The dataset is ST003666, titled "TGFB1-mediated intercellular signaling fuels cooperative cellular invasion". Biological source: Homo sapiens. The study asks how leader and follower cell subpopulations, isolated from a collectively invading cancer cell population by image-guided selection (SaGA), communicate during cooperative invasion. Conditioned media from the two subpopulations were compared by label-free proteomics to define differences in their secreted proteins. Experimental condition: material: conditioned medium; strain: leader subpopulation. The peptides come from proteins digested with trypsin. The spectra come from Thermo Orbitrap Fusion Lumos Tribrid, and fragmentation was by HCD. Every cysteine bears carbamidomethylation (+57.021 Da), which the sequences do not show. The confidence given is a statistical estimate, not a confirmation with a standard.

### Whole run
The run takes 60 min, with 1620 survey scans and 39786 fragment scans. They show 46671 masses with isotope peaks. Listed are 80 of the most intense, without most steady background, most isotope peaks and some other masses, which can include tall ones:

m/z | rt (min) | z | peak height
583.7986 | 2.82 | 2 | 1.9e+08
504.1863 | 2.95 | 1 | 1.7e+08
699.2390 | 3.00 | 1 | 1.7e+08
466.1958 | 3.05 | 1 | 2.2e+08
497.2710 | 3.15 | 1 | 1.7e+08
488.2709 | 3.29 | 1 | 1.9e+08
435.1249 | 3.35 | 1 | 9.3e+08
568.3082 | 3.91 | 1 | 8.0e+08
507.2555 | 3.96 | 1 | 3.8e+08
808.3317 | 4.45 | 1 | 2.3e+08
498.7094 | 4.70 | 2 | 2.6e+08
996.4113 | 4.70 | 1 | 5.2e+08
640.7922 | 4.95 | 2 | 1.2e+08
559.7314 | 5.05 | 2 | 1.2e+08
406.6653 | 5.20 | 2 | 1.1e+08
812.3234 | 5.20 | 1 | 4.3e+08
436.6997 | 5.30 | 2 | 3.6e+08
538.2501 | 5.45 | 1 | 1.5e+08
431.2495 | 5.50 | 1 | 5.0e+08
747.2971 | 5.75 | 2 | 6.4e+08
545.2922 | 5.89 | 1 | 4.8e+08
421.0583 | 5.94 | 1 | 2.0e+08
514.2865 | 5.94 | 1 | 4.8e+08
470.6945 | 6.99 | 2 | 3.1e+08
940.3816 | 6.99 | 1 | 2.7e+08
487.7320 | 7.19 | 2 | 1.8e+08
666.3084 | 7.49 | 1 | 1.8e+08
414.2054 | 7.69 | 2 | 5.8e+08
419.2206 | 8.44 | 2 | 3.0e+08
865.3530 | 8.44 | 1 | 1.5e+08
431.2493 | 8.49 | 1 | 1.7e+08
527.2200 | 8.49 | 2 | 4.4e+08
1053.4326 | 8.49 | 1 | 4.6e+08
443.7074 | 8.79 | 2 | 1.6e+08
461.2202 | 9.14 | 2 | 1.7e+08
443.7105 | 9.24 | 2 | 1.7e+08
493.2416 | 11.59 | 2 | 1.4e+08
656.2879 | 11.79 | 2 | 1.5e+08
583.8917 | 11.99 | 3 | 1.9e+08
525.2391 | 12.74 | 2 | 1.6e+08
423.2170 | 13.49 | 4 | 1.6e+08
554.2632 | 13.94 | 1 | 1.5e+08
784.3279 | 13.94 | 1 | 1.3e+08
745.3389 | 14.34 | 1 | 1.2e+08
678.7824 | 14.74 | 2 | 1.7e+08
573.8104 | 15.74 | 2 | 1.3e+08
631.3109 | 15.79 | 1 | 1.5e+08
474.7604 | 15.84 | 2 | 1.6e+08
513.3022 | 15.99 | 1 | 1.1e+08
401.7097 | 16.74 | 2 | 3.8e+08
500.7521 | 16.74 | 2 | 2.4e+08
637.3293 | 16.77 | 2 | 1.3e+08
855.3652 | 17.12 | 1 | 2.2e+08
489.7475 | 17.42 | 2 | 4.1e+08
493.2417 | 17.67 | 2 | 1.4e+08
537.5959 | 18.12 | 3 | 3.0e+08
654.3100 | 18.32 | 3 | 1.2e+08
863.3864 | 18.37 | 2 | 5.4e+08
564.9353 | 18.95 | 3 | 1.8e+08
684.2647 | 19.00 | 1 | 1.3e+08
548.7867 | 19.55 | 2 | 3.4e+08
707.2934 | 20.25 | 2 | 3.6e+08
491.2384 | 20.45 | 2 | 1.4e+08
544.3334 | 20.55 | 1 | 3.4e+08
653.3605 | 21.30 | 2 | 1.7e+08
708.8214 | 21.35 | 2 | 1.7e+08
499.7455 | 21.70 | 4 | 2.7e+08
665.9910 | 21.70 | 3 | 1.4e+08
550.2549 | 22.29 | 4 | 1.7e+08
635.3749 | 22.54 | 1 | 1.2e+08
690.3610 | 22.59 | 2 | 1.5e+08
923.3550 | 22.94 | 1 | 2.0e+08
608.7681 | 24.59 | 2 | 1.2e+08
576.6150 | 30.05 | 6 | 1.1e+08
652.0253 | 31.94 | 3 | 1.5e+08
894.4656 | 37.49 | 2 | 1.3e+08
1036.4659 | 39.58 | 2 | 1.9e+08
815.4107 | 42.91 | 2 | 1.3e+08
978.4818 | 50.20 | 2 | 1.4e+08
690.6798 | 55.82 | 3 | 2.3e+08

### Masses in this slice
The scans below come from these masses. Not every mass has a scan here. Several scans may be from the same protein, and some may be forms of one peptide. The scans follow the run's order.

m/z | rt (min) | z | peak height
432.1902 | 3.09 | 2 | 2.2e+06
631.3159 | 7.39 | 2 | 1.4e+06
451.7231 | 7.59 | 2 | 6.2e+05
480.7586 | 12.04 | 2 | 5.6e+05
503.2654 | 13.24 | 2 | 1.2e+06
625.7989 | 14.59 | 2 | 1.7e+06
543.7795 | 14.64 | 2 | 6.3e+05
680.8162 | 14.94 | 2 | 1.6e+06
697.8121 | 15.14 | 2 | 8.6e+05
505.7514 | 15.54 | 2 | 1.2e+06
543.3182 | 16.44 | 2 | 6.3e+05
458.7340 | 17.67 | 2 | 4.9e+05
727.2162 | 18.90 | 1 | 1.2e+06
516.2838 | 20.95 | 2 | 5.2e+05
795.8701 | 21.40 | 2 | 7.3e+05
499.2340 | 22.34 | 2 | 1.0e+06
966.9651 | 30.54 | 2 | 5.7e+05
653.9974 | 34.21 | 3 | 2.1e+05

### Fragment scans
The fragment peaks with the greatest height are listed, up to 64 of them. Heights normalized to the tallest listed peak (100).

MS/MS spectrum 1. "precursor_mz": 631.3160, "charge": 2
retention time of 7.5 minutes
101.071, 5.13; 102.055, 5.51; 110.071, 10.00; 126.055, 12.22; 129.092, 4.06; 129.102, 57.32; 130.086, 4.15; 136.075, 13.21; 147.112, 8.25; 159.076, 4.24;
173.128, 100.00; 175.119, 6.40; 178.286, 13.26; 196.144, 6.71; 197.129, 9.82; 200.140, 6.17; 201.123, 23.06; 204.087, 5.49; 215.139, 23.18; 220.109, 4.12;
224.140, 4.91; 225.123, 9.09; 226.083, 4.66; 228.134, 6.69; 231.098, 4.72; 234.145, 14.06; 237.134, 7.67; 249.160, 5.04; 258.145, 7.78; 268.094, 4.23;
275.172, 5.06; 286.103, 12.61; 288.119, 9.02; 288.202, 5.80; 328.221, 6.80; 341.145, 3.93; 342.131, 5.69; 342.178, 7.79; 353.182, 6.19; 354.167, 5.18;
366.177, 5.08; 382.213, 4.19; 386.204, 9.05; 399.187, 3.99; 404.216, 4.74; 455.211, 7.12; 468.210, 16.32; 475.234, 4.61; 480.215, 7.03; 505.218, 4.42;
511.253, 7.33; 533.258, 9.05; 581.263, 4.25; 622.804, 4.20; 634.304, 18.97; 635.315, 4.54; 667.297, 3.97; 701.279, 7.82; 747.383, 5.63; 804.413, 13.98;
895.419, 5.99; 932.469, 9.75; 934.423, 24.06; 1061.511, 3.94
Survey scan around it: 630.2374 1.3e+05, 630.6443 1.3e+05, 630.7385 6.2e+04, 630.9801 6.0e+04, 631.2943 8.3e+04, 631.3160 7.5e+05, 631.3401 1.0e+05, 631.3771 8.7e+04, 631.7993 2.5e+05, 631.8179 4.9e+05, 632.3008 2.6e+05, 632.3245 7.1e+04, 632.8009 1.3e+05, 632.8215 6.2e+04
Fragment matches:
m/z 101.071: imm Q
m/z 102.055: imm E
m/z 129.102: y1-H2O+
m/z 130.086: y1-NH3+
m/z 147.112: y1+
m/z 173.128: a2+
m/z 201.123: b2+
m/z 258.145: y2-NH3+
m/z 275.172: y2+
m/z 386.204: y3-H2O+
m/z 404.216: y3+
m/z 533.258: y4+
m/z 622.804: precursor-NH3++
m/z 634.304: y5+
m/z 747.383: y6+
m/z 804.413: y7+
m/z 932.469: y9+
m/z 1061.511: y10+
Potential peptides:
1. TVEGAGLTEEQK, probability 99%
From: Protein-glutamine gamma-glutamyltransferase 2 (TGM2, P21980)

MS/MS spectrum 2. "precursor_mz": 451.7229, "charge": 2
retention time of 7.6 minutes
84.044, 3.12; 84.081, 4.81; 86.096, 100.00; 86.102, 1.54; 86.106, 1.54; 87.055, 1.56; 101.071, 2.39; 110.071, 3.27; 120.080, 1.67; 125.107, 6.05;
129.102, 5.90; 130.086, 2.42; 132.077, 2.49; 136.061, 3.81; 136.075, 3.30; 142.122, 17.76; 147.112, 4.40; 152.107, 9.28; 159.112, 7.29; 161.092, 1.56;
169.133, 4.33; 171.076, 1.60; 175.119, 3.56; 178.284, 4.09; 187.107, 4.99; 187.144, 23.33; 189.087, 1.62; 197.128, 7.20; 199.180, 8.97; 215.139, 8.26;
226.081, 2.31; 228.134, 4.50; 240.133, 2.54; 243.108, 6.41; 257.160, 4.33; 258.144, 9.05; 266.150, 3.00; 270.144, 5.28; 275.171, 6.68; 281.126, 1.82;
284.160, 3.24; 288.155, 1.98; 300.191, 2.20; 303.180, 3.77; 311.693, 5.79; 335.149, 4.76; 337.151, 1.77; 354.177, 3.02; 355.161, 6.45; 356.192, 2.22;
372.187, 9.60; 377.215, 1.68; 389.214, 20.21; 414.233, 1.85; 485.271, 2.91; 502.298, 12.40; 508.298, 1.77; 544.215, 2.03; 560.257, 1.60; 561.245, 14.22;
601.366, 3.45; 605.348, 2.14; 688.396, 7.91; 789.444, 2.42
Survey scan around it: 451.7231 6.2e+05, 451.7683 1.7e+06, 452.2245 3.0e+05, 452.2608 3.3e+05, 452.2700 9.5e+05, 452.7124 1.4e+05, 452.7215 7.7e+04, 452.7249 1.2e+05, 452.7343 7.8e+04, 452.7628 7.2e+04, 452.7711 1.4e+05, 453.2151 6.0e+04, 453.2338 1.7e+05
Fragment matches: no assignments
Potential peptides: unassigned

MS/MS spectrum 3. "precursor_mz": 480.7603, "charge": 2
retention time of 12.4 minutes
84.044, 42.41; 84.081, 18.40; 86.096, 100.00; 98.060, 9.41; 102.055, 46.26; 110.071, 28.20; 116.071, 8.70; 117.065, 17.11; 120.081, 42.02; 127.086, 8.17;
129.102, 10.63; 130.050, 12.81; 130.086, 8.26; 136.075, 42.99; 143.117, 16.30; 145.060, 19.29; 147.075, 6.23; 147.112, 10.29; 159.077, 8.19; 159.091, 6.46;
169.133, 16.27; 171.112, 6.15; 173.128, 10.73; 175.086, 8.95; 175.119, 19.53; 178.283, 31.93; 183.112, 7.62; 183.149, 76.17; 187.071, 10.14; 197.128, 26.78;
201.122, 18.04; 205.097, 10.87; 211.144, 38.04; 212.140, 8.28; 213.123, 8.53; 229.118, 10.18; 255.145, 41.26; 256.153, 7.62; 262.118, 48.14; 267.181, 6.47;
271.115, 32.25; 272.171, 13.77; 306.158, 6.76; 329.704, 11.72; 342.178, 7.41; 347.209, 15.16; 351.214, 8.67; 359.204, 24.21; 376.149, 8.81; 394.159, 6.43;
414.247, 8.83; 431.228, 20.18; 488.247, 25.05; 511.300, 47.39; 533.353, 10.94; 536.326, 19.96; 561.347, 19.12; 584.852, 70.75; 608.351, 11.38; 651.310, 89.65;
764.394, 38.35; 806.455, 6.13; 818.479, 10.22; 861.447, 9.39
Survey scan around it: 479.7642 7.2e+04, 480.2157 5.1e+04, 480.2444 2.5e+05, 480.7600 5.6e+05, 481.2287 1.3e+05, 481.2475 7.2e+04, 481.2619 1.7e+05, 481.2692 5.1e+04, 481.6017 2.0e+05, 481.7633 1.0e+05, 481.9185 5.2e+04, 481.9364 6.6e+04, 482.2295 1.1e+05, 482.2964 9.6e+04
Fragment matches:
m/z 84.044: imm E-H2O
m/z 86.096: imm L/I
m/z 102.055: imm E
m/z 136.075: imm Y
m/z 169.133: a2+
m/z 175.119: y1+
m/z 197.128: b2+
m/z 255.145: y2-NH3+
m/z 272.171: y2+
m/z 342.178: y3-NH3+
m/z 359.204: y3+
m/z 431.228: y7++
m/z 488.247: y4+
m/z 651.310: y5+
m/z 764.394: y6+
m/z 861.447: y7+
Potential peptides:
1. VPLYESPR, probability 99%
From: DNA damage-binding protein 1 (DDB1, Q16531)

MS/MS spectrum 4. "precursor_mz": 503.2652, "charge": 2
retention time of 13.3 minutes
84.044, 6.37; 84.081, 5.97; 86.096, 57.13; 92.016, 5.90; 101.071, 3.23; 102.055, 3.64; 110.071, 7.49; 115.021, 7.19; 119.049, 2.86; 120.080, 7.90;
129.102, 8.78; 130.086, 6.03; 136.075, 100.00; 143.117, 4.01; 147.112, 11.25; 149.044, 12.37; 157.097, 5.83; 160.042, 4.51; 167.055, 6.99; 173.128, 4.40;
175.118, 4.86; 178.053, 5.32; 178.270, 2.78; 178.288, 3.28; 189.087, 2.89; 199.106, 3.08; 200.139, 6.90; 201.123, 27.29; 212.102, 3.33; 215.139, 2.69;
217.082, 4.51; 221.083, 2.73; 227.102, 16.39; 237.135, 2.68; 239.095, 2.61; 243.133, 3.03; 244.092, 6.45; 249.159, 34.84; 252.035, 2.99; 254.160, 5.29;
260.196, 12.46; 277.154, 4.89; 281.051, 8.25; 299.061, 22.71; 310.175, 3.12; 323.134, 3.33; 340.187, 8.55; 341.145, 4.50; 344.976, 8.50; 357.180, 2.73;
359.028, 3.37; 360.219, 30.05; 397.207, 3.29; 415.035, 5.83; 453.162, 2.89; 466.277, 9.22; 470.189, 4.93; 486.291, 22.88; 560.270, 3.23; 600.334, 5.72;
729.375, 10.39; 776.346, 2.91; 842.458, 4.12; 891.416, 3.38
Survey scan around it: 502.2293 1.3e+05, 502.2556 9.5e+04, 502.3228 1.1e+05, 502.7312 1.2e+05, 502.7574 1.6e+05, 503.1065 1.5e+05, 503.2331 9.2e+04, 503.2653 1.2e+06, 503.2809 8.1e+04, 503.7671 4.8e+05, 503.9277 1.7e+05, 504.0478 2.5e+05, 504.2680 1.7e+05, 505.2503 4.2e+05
Fragment matches:
m/z 84.044: imm E-H2O
m/z 84.081: imm K-NH3
m/z 86.096: imm L/I
m/z 102.055: imm E
m/z 129.102: y1-H2O+
m/z 130.086: y1-NH3+
m/z 136.075: imm Y
m/z 147.112: y1+
m/z 199.106: PE-CO internal
m/z 212.102: NP internal
m/z 215.139: LE-CO internal
m/z 227.102: PE internal
m/z 243.133: LE internal
m/z 244.092: EN internal
m/z 249.159: a2+
m/z 260.196: y2+
m/z 277.154: b2+
m/z 323.134: ENP-H2O internal
m/z 340.187: PEI internal
m/z 341.145: ENP internal
m/z 470.189: ENPE internal
m/z 486.291: y4+
m/z 600.334: y5+
m/z 729.375: y6+
m/z 842.458: y7+
Potential peptides:
1. YLENPEIK, probability 99%
From: Protein-glutamine gamma-glutamyltransferase 2 (TGM2, P21980)

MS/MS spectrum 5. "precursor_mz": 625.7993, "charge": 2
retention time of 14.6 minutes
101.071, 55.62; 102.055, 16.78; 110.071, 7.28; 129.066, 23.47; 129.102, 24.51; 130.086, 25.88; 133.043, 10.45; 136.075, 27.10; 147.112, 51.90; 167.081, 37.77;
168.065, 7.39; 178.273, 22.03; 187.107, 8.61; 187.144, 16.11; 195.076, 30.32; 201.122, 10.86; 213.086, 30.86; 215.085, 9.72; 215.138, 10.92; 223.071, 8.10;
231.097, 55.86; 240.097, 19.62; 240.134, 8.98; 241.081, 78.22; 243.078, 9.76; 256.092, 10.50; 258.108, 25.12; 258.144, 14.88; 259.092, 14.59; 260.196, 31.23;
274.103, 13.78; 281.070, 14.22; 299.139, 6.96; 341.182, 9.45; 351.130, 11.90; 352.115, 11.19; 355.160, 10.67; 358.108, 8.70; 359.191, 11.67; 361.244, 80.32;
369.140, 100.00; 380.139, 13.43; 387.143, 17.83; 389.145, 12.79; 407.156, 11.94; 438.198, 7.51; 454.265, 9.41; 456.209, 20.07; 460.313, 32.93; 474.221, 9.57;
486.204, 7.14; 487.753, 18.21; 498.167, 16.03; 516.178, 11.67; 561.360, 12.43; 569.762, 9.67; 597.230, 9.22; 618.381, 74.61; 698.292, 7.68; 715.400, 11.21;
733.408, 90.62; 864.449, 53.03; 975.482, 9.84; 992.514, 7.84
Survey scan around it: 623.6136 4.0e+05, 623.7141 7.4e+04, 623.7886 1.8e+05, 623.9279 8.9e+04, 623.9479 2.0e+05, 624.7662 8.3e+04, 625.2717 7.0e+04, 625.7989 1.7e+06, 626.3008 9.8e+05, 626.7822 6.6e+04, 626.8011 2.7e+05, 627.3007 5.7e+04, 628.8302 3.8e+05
Fragment matches:
m/z 101.071: imm Q
m/z 102.055: a1+
m/z 129.102: y1-H2O+
m/z 130.086: y1-NH3+
m/z 147.112: y1+
m/z 187.144: TL-CO internal
m/z 201.122: TV internal
m/z 215.138: TL internal
m/z 231.097: a2+
m/z 240.097: EQ-H2O internal
m/z 240.134: GTV-H2O internal
m/z 241.081: b2-H2O+
m/z 256.092: DGT-H2O internal
m/z 258.108: EQ internal
m/z 258.144: GTV internal
m/z 259.092: b2+
m/z 260.196: y2+
m/z 274.103: DGT internal
m/z 359.191: GTVT internal
m/z 361.244: y3+
m/z 369.140: b3-H2O+
m/z 460.313: y4+
m/z 487.753: y9-H2O++
m/z 561.360: y5+
m/z 618.381: y6+
m/z 715.400: y7-H2O+
m/z 733.408: y7+
m/z 864.449: y8+
m/z 975.482: y9-NH3+
m/z 992.514: y9+
Potential peptides:
1. EEQMDGTVTLK, probability 99%
From: DNA damage-binding protein 1 (DDB1, Q16531)

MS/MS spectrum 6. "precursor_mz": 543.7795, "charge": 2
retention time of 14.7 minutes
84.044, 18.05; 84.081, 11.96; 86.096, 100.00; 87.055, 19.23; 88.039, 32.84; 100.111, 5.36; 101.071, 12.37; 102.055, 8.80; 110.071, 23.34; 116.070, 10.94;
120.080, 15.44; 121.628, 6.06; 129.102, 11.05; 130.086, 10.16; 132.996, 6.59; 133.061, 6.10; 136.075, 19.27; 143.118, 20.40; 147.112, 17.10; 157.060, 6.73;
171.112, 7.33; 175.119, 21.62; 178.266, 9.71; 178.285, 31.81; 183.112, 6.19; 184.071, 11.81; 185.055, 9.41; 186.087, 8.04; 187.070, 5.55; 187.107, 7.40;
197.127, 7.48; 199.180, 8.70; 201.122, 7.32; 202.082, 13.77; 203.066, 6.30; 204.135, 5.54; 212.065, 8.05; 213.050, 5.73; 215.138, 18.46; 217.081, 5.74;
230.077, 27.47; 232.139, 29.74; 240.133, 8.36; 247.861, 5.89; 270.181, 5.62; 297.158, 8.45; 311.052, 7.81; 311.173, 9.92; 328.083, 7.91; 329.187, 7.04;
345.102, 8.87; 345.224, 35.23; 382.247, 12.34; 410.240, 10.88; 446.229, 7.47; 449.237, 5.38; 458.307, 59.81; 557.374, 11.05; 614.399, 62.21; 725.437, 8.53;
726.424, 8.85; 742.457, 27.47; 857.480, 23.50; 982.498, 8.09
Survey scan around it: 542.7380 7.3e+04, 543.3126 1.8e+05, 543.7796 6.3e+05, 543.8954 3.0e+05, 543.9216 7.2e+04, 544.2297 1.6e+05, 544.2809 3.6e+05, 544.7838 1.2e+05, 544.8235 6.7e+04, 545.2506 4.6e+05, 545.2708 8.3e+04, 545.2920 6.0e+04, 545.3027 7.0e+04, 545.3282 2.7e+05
Fragment matches:
m/z 84.044: imm Q-NH3
m/z 86.096: imm L/I
m/z 87.055: a1+
m/z 88.039: imm D
m/z 101.071: imm Q
m/z 143.118: LG-CO internal
m/z 171.112: LG internal
m/z 175.119: y1+
m/z 186.087: QG internal
m/z 202.082: a2+
m/z 212.065: b2-H2O+
m/z 213.050: b2-NH3+
m/z 230.077: b2+
m/z 232.139: y2+
m/z 270.181: GVL internal
m/z 345.102: b3+
m/z 345.224: y3+
m/z 458.307: y4+
m/z 557.374: y5+
m/z 614.399: y6+
m/z 725.437: y7-NH3+
m/z 742.457: y7+
m/z 857.480: y8+
Potential peptides:
1. NDDQGVLLGR, probability 99%
From: Protein-glutamine gamma-glutamyltransferase 2 (TGM2, P21980)

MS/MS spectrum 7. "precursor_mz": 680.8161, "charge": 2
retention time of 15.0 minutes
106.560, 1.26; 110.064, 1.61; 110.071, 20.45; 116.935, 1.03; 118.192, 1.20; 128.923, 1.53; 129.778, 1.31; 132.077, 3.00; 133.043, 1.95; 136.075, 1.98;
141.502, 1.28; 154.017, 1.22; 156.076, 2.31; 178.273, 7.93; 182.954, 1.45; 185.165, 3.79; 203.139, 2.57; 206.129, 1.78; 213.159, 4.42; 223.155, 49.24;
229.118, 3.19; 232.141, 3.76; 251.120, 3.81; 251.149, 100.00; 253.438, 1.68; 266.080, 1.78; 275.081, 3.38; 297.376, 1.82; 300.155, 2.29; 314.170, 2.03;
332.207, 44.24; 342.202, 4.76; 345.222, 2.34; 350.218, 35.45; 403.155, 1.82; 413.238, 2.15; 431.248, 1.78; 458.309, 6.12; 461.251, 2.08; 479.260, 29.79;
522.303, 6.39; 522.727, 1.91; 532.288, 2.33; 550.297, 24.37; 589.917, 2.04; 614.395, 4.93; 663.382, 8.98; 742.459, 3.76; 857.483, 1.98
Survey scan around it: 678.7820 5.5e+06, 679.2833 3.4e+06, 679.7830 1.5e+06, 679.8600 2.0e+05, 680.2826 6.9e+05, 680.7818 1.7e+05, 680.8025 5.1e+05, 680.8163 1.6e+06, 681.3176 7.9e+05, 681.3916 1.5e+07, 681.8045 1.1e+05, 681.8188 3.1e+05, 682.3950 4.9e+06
Compared with scan 6, the neutral mass is about 274.07 Da heavier. Recurring here: that scan's y2+, y3+, y4+, y6+, y7+ and y8+.
Fragment matches:
m/z 133.043: imm C(cam)
m/z 232.141: y2+
m/z 275.081: b2+
m/z 345.222: y3+
m/z 458.309: y4+
m/z 614.395: y6+
m/z 742.459: y7+
m/z 857.483: y8+
Potential peptides:
1. NCNDDQGVLLGR, probability 85%
From: Protein-glutamine gamma-glutamyltransferase 2 (TGM2, P21980)

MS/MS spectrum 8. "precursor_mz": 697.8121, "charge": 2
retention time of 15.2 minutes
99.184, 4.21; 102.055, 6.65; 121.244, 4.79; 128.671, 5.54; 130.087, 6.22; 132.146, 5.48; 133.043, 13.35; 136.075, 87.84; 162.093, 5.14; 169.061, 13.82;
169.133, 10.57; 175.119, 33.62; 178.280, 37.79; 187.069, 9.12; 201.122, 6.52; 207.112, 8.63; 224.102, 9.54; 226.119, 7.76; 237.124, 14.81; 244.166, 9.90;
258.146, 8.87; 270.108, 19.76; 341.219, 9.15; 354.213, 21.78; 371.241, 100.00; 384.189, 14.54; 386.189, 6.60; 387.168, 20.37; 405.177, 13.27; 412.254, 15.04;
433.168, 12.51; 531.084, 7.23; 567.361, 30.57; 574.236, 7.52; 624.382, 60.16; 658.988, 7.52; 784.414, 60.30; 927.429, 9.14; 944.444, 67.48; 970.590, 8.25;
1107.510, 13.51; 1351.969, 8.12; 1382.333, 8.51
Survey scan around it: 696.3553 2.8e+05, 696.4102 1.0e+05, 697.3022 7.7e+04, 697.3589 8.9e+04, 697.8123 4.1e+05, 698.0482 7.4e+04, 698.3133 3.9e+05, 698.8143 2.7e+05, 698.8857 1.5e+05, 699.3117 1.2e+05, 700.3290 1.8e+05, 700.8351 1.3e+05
Fragment matches:
m/z 102.055: a1+
m/z 133.043: imm C(cam)
m/z 136.075: imm Y
m/z 169.061: b2-H2O+
m/z 175.119: y1+
m/z 187.069: b2+
m/z 270.108: b3-H2O+
m/z 354.213: y3-NH3+
m/z 371.241: y3+
m/z 433.168: b4-H2O+
m/z 567.361: y5+
m/z 624.382: y6+
m/z 784.414: y7+
m/z 944.444: y8+
m/z 1107.510: y9+
Potential peptides:
1. EGTYCCGPVPVR, probability 99%
From: Protein-glutamine gamma-glutamyltransferase 2 (TGM2, P21980)

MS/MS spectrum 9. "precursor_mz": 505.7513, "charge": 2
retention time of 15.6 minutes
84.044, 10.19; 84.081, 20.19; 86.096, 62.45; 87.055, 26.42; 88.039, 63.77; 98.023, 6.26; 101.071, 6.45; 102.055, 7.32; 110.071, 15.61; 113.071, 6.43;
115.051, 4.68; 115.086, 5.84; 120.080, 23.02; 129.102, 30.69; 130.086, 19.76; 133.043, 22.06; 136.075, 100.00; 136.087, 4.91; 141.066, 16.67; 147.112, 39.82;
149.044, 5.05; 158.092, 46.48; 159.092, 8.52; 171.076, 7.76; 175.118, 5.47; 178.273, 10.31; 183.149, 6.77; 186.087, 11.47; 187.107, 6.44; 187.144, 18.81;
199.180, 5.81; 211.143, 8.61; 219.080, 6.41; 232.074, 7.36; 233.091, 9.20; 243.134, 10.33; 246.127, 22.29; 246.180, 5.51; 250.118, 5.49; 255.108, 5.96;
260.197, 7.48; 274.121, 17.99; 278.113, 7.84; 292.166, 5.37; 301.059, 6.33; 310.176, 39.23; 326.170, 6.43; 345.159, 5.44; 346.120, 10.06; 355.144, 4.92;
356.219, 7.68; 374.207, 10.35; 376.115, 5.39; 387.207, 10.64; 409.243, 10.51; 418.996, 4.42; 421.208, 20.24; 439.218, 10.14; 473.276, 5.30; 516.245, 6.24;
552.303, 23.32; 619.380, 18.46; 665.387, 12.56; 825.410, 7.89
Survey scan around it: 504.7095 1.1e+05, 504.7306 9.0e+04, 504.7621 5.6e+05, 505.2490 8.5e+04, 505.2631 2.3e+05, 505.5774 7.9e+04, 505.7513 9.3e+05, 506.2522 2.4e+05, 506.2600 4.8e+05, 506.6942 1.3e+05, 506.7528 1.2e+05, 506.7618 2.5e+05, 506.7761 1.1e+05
Fragment matches:
m/z 84.044: imm E-H2O
m/z 84.081: imm K-NH3
m/z 86.096: imm L/I
m/z 87.055: a1+
m/z 102.055: imm E
m/z 129.102: y1-H2O+
m/z 130.086: y1-NH3+
m/z 133.043: imm C(cam)
m/z 136.075: imm Y
m/z 147.112: y1+
m/z 158.092: a2+
m/z 186.087: b2+
m/z 232.074: AC internal
m/z 243.134: LE internal
m/z 246.127: CI-CO internal
m/z 274.121: CI internal
m/z 292.166: y2-H2O+
m/z 310.176: y2+
m/z 345.159: ACI internal
m/z 346.120: b3+
m/z 356.219: ILE internal
m/z 387.207: CIL internal
m/z 421.208: y3-H2O+
m/z 439.218: y3+
m/z 516.245: CILE internal
m/z 552.303: y4+
m/z 665.387: y5+
m/z 825.410: y6+
Potential peptides:
1. NACILEYK, probability 99%
From: DNA damage-binding protein 1 (DDB1, Q16531)

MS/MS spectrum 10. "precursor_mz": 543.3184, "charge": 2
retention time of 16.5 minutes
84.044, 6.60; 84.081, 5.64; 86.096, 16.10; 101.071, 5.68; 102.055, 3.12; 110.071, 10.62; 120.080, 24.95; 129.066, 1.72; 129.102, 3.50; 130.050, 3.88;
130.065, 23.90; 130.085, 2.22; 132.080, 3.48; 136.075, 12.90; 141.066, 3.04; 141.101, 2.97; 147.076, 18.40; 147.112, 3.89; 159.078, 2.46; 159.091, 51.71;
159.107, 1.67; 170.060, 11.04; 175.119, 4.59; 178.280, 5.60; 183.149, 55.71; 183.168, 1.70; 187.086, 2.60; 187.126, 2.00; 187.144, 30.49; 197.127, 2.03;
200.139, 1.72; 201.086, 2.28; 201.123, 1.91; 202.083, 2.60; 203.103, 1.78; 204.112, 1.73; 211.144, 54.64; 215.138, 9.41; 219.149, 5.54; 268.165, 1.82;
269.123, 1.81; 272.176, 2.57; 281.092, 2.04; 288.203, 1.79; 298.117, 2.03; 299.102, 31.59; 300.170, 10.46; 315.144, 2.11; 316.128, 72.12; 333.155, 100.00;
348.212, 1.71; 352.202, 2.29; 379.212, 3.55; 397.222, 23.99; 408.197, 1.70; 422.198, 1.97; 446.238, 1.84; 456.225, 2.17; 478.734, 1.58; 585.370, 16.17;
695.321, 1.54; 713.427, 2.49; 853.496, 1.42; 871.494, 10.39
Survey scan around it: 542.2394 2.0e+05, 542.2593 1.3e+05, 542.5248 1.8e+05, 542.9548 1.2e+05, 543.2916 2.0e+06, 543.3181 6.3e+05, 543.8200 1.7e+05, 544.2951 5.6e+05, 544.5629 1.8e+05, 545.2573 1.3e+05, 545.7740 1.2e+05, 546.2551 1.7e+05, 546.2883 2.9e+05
Fragment matches:
m/z 84.044: imm Q-NH3
m/z 86.096: imm L/I
m/z 101.071: imm Q
m/z 175.119: y1+
m/z 187.144: a2+
m/z 197.127: b2-H2O+
m/z 215.138: b2+
m/z 288.203: y2+
m/z 348.212: y6-H2O++
m/z 585.370: y5+
m/z 713.427: y6+
m/z 871.494: y8+
Potential peptides:
1. TLGTQPTVLR, probability 60%
From: DNA damage-binding protein 1 (DDB1, Q16531), if the peptide is right

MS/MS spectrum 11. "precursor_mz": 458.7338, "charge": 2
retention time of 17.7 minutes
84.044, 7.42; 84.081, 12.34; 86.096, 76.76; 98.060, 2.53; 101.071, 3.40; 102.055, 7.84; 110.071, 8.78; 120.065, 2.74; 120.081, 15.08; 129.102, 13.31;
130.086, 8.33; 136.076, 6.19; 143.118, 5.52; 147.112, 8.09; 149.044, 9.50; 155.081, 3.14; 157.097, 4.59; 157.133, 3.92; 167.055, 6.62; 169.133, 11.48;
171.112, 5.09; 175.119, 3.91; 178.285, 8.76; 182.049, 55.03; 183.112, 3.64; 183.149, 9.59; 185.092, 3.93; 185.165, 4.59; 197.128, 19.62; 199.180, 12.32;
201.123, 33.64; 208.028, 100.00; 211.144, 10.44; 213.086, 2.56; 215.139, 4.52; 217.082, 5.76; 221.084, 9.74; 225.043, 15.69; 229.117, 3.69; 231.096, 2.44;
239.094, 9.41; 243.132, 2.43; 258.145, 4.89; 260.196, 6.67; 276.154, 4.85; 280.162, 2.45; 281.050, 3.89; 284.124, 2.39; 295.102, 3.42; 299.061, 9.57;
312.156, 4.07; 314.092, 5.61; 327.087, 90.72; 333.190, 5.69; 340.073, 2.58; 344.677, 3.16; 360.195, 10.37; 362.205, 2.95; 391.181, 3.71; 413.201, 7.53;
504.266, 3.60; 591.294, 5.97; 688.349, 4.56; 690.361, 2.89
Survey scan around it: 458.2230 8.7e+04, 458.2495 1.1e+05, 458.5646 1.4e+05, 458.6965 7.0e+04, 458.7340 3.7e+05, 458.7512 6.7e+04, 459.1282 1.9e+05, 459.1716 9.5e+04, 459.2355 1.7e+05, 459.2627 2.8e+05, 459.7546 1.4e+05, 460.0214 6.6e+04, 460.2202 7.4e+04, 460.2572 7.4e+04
Fragment matches:
m/z 84.044: imm E-H2O
m/z 84.081: imm K-NH3
m/z 86.096: imm L/I
m/z 102.055: imm E
m/z 129.102: y1-H2O+
m/z 130.086: y1-NH3+
m/z 147.112: y1+
m/z 201.123: a2+
m/z 229.117: b2+
m/z 258.145: y2-H2O+
m/z 276.154: y2+
m/z 344.677: y6++
m/z 413.201: b4+
m/z 504.266: y4+
m/z 591.294: y5+
m/z 688.349: y6+
Potential peptides:
1. LDPSEVEK, probability 65%
From: Valine--tRNA ligase (VARS1, P26640), if the peptide is right

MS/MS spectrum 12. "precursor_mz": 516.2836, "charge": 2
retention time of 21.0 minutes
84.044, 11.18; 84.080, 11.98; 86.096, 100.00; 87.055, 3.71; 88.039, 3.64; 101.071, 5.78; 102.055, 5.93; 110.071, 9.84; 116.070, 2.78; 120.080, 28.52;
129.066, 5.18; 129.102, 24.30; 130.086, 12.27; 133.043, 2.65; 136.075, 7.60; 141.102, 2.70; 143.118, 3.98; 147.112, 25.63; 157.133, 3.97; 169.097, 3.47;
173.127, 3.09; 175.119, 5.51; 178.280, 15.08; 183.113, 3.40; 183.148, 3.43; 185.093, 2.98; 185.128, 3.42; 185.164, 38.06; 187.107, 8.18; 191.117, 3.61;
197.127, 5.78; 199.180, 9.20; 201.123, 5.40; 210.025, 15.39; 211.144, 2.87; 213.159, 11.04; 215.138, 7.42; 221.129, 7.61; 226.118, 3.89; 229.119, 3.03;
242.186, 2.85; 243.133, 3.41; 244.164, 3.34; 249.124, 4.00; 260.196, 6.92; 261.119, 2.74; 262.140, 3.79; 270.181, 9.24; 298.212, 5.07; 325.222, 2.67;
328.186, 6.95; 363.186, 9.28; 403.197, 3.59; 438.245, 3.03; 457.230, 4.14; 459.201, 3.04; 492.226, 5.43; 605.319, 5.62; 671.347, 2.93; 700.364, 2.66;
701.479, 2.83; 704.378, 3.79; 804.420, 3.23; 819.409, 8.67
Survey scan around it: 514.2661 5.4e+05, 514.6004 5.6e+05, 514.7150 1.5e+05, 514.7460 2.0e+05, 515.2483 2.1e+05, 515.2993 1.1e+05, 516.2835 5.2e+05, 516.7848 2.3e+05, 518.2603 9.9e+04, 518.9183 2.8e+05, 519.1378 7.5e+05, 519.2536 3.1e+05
Fragment matches:
m/z 84.044: imm E-H2O
m/z 84.080: imm K-NH3
m/z 86.096: imm L/I
m/z 88.039: imm D
m/z 102.055: imm E
m/z 129.102: y1-H2O+
m/z 130.086: y1-NH3+
m/z 147.112: y1+
m/z 185.164: a2+
m/z 201.123: ID-CO internal
m/z 213.159: b2+
m/z 215.138: LE-CO internal
m/z 229.119: ID internal
m/z 243.133: LE internal
m/z 262.140: y2+
m/z 328.186: b3+
m/z 363.186: y3+
m/z 457.230: DVLE internal
m/z 492.226: y4+
m/z 605.319: y5+
m/z 704.378: y6+
m/z 819.409: y7+
Potential peptides:
1. VIDVLETDK, probability 99%
From: Nucleobindin-2 (NUCB2, P80303)

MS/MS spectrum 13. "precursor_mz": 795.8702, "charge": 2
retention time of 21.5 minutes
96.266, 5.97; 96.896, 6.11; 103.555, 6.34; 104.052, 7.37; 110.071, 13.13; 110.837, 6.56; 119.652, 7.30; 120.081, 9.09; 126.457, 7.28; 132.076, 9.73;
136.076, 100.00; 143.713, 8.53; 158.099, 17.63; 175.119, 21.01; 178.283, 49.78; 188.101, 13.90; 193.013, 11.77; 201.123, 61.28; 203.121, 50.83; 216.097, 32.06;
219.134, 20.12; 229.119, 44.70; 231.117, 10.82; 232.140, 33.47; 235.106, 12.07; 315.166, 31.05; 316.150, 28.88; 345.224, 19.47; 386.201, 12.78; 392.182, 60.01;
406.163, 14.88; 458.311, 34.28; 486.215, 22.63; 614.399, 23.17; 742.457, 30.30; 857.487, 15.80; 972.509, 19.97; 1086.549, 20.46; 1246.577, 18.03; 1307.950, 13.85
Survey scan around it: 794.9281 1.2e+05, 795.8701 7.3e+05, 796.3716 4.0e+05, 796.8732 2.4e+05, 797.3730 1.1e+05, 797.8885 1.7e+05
Against scan 7, this peptide measures about 230.11 Da heavier. Shared peaks include that scan's y2+, y3+, y4+, y6+, y7+ and y8+.
Fragment matches:
m/z 104.052: imm M
m/z 175.119: y1+
m/z 203.121: a2+
m/z 231.117: b2+
m/z 232.140: y2+
m/z 345.224: y3+
m/z 458.311: y4+
m/z 614.399: y6+
m/z 742.457: y7+
m/z 857.487: y8+
m/z 972.509: y9+
m/z 1086.549: y10+
m/z 1246.577: y11+
Potential peptides:
1. MVNCNDDQGVLLGR, probability 99%
From: Protein-glutamine gamma-glutamyltransferase 2 (TGM2, P21980)

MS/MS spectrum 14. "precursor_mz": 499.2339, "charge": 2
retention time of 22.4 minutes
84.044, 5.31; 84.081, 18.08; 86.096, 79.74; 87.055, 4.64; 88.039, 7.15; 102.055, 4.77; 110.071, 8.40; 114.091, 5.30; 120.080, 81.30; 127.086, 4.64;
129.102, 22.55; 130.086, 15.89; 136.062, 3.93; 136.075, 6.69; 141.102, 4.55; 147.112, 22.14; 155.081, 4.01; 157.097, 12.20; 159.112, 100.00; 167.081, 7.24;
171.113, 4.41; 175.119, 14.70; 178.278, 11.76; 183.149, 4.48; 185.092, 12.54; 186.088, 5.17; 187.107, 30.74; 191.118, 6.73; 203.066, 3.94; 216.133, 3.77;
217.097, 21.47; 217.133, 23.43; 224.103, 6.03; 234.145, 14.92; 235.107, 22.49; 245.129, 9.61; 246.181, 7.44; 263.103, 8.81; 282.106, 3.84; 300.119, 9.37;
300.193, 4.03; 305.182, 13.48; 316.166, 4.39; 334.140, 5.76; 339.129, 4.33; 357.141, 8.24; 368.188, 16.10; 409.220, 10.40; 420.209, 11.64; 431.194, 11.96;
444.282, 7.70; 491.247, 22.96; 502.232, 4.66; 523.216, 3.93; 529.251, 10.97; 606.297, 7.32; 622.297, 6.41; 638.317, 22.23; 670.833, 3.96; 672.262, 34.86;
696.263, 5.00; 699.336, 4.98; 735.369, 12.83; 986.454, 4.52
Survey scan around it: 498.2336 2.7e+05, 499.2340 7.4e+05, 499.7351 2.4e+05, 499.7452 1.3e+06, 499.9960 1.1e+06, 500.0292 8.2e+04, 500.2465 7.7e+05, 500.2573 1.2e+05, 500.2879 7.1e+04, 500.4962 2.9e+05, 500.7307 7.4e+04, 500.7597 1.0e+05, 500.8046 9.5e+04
Fragment matches:
m/z 84.081: imm K-NH3
m/z 88.039: imm D
m/z 120.080: imm F
m/z 129.102: y1-H2O+
m/z 130.086: y1-NH3+
m/z 147.112: y1+
m/z 216.133: y2-H2O+
m/z 234.145: y2+
m/z 235.107: a2+
m/z 263.103: b2+
m/z 305.182: y3+
m/z 316.166: PFA internal
m/z 334.140: FAD internal
m/z 368.188: y7++
m/z 420.209: y4+
m/z 431.194: DPFA internal
m/z 491.247: y5+
m/z 502.232: PFADA internal
m/z 638.317: y6+
m/z 735.369: y7+
Potential peptides:
1. FDPFADASK, probability 99%
From: Eukaryotic translation initiation factor 1 (EIF1, P41567)

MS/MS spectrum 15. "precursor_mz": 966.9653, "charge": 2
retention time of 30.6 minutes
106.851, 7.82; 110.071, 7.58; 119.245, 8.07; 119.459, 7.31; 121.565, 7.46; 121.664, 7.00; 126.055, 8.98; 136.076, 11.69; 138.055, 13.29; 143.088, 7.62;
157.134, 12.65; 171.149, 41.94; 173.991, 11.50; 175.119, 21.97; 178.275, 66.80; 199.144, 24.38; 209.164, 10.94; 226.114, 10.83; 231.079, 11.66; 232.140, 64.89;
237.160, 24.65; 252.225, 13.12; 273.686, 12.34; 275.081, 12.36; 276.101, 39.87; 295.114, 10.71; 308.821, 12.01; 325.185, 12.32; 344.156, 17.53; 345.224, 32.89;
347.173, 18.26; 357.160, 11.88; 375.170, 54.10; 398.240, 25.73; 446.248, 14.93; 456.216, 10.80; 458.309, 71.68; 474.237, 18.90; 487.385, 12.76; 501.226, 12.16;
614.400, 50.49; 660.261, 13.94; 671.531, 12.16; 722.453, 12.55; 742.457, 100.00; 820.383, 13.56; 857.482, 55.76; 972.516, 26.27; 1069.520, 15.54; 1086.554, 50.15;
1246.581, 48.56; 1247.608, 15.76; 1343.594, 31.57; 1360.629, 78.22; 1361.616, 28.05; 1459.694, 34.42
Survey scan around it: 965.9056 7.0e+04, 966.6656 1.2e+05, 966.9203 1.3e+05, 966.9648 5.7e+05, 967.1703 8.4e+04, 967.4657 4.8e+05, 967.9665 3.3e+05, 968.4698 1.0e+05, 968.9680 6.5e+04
Relative to scan 13, this peptide measures about 342.19 Da heavier. Recurring here: that scan's y3+, y4+, y6+, y7+, y8+, y9+, y10+ and y11+.
Fragment matches:
m/z 171.149: a2+
m/z 175.119: y1+
m/z 199.144: b2+
m/z 232.140: y2+
m/z 275.081: NC internal
m/z 276.101: SGM internal
m/z 325.185: b4-H2O+
m/z 345.224: y3+
m/z 375.170: VSGM internal
m/z 398.240: QGVL internal
m/z 458.309: y4+
m/z 474.237: b5+
m/z 614.400: y6+
m/z 742.457: y7+
m/z 857.482: y8+
m/z 972.516: y9+
m/z 1069.520: y10-NH3+
m/z 1086.554: y10+
m/z 1246.581: y11+
m/z 1343.594: y12-NH3+
m/z 1360.629: y12+
m/z 1459.694: y13+
Potential peptides:
1. VVSGMVNCNDDQGVLLGR, probability 99%
From: Protein-glutamine gamma-glutamyltransferase 2 (TGM2, P21980)

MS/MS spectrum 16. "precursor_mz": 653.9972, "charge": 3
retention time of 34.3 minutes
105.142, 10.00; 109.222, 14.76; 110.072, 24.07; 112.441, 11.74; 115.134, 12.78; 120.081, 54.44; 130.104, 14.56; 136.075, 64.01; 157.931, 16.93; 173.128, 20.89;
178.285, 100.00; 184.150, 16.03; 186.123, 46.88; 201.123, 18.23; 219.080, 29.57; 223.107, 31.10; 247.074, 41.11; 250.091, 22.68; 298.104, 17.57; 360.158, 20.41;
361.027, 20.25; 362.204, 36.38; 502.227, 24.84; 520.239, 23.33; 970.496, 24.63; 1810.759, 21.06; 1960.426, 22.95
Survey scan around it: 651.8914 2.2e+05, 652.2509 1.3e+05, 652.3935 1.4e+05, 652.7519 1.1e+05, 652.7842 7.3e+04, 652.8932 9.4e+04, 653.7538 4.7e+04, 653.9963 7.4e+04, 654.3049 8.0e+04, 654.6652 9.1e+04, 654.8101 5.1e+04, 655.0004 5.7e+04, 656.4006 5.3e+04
Fragment matches:
m/z 120.081: imm F
m/z 136.075: imm Y
m/z 201.123: y2-NH3+
m/z 362.204: y4+
m/z 502.227: b4-H2O+
m/z 520.239: b4+
m/z 970.496: y9+
Potential peptides:
1. QEYVLTQQGFIYQGSAK, probability 60%
From: Protein-glutamine gamma-glutamyltransferase 2 (TGM2, P21980), if the peptide is right

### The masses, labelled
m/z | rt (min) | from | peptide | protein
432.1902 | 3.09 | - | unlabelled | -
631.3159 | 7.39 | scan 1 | TVEGAGLTEEQK | TGM2
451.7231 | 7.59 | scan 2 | unlabelled | -
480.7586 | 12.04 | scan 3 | VPLYESPR | DDB1
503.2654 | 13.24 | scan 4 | YLENPEIK | TGM2
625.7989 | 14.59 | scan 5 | EEQMDGTVTLK | DDB1
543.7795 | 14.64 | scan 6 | NDDQGVLLGR | TGM2
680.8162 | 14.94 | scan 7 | NCNDDQGVLLGR | TGM2
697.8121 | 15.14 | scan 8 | EGTYCCGPVPVR | TGM2
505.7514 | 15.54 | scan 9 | NACILEYK | DDB1
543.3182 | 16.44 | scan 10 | TLGTQPTVLR (uncertain) | DDB1, if the peptide is right
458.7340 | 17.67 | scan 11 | LDPSEVEK (uncertain) | VARS1, if the peptide is right
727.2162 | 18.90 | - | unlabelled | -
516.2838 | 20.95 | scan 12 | VIDVLETDK | NUCB2
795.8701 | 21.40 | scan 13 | MVNCNDDQGVLLGR | TGM2
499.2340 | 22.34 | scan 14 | FDPFADASK | EIF1
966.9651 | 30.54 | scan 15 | VVSGMVNCNDDQGVLLGR | TGM2
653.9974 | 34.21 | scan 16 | QEYVLTQQGFIYQGSAK (uncertain) | TGM2, if the peptide is right

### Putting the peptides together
- Scans 1, 4, 6, 7, 8, 13 and 15: 7 peptides of Protein-glutamine gamma-glutamyltransferase 2 (TGM2, P21980). These scans cover residues 223-240, 366-377, 583-590 and 623-634 of its 687 residues. Scan 16 may belong here too.
- Scans 3, 5 and 9: 3 peptides of DNA damage-binding protein 1 (DDB1, Q16531). These scans cover residues 85-92, 288-298 and 715-722 of its 1140 residues. Scan 10 may belong here too.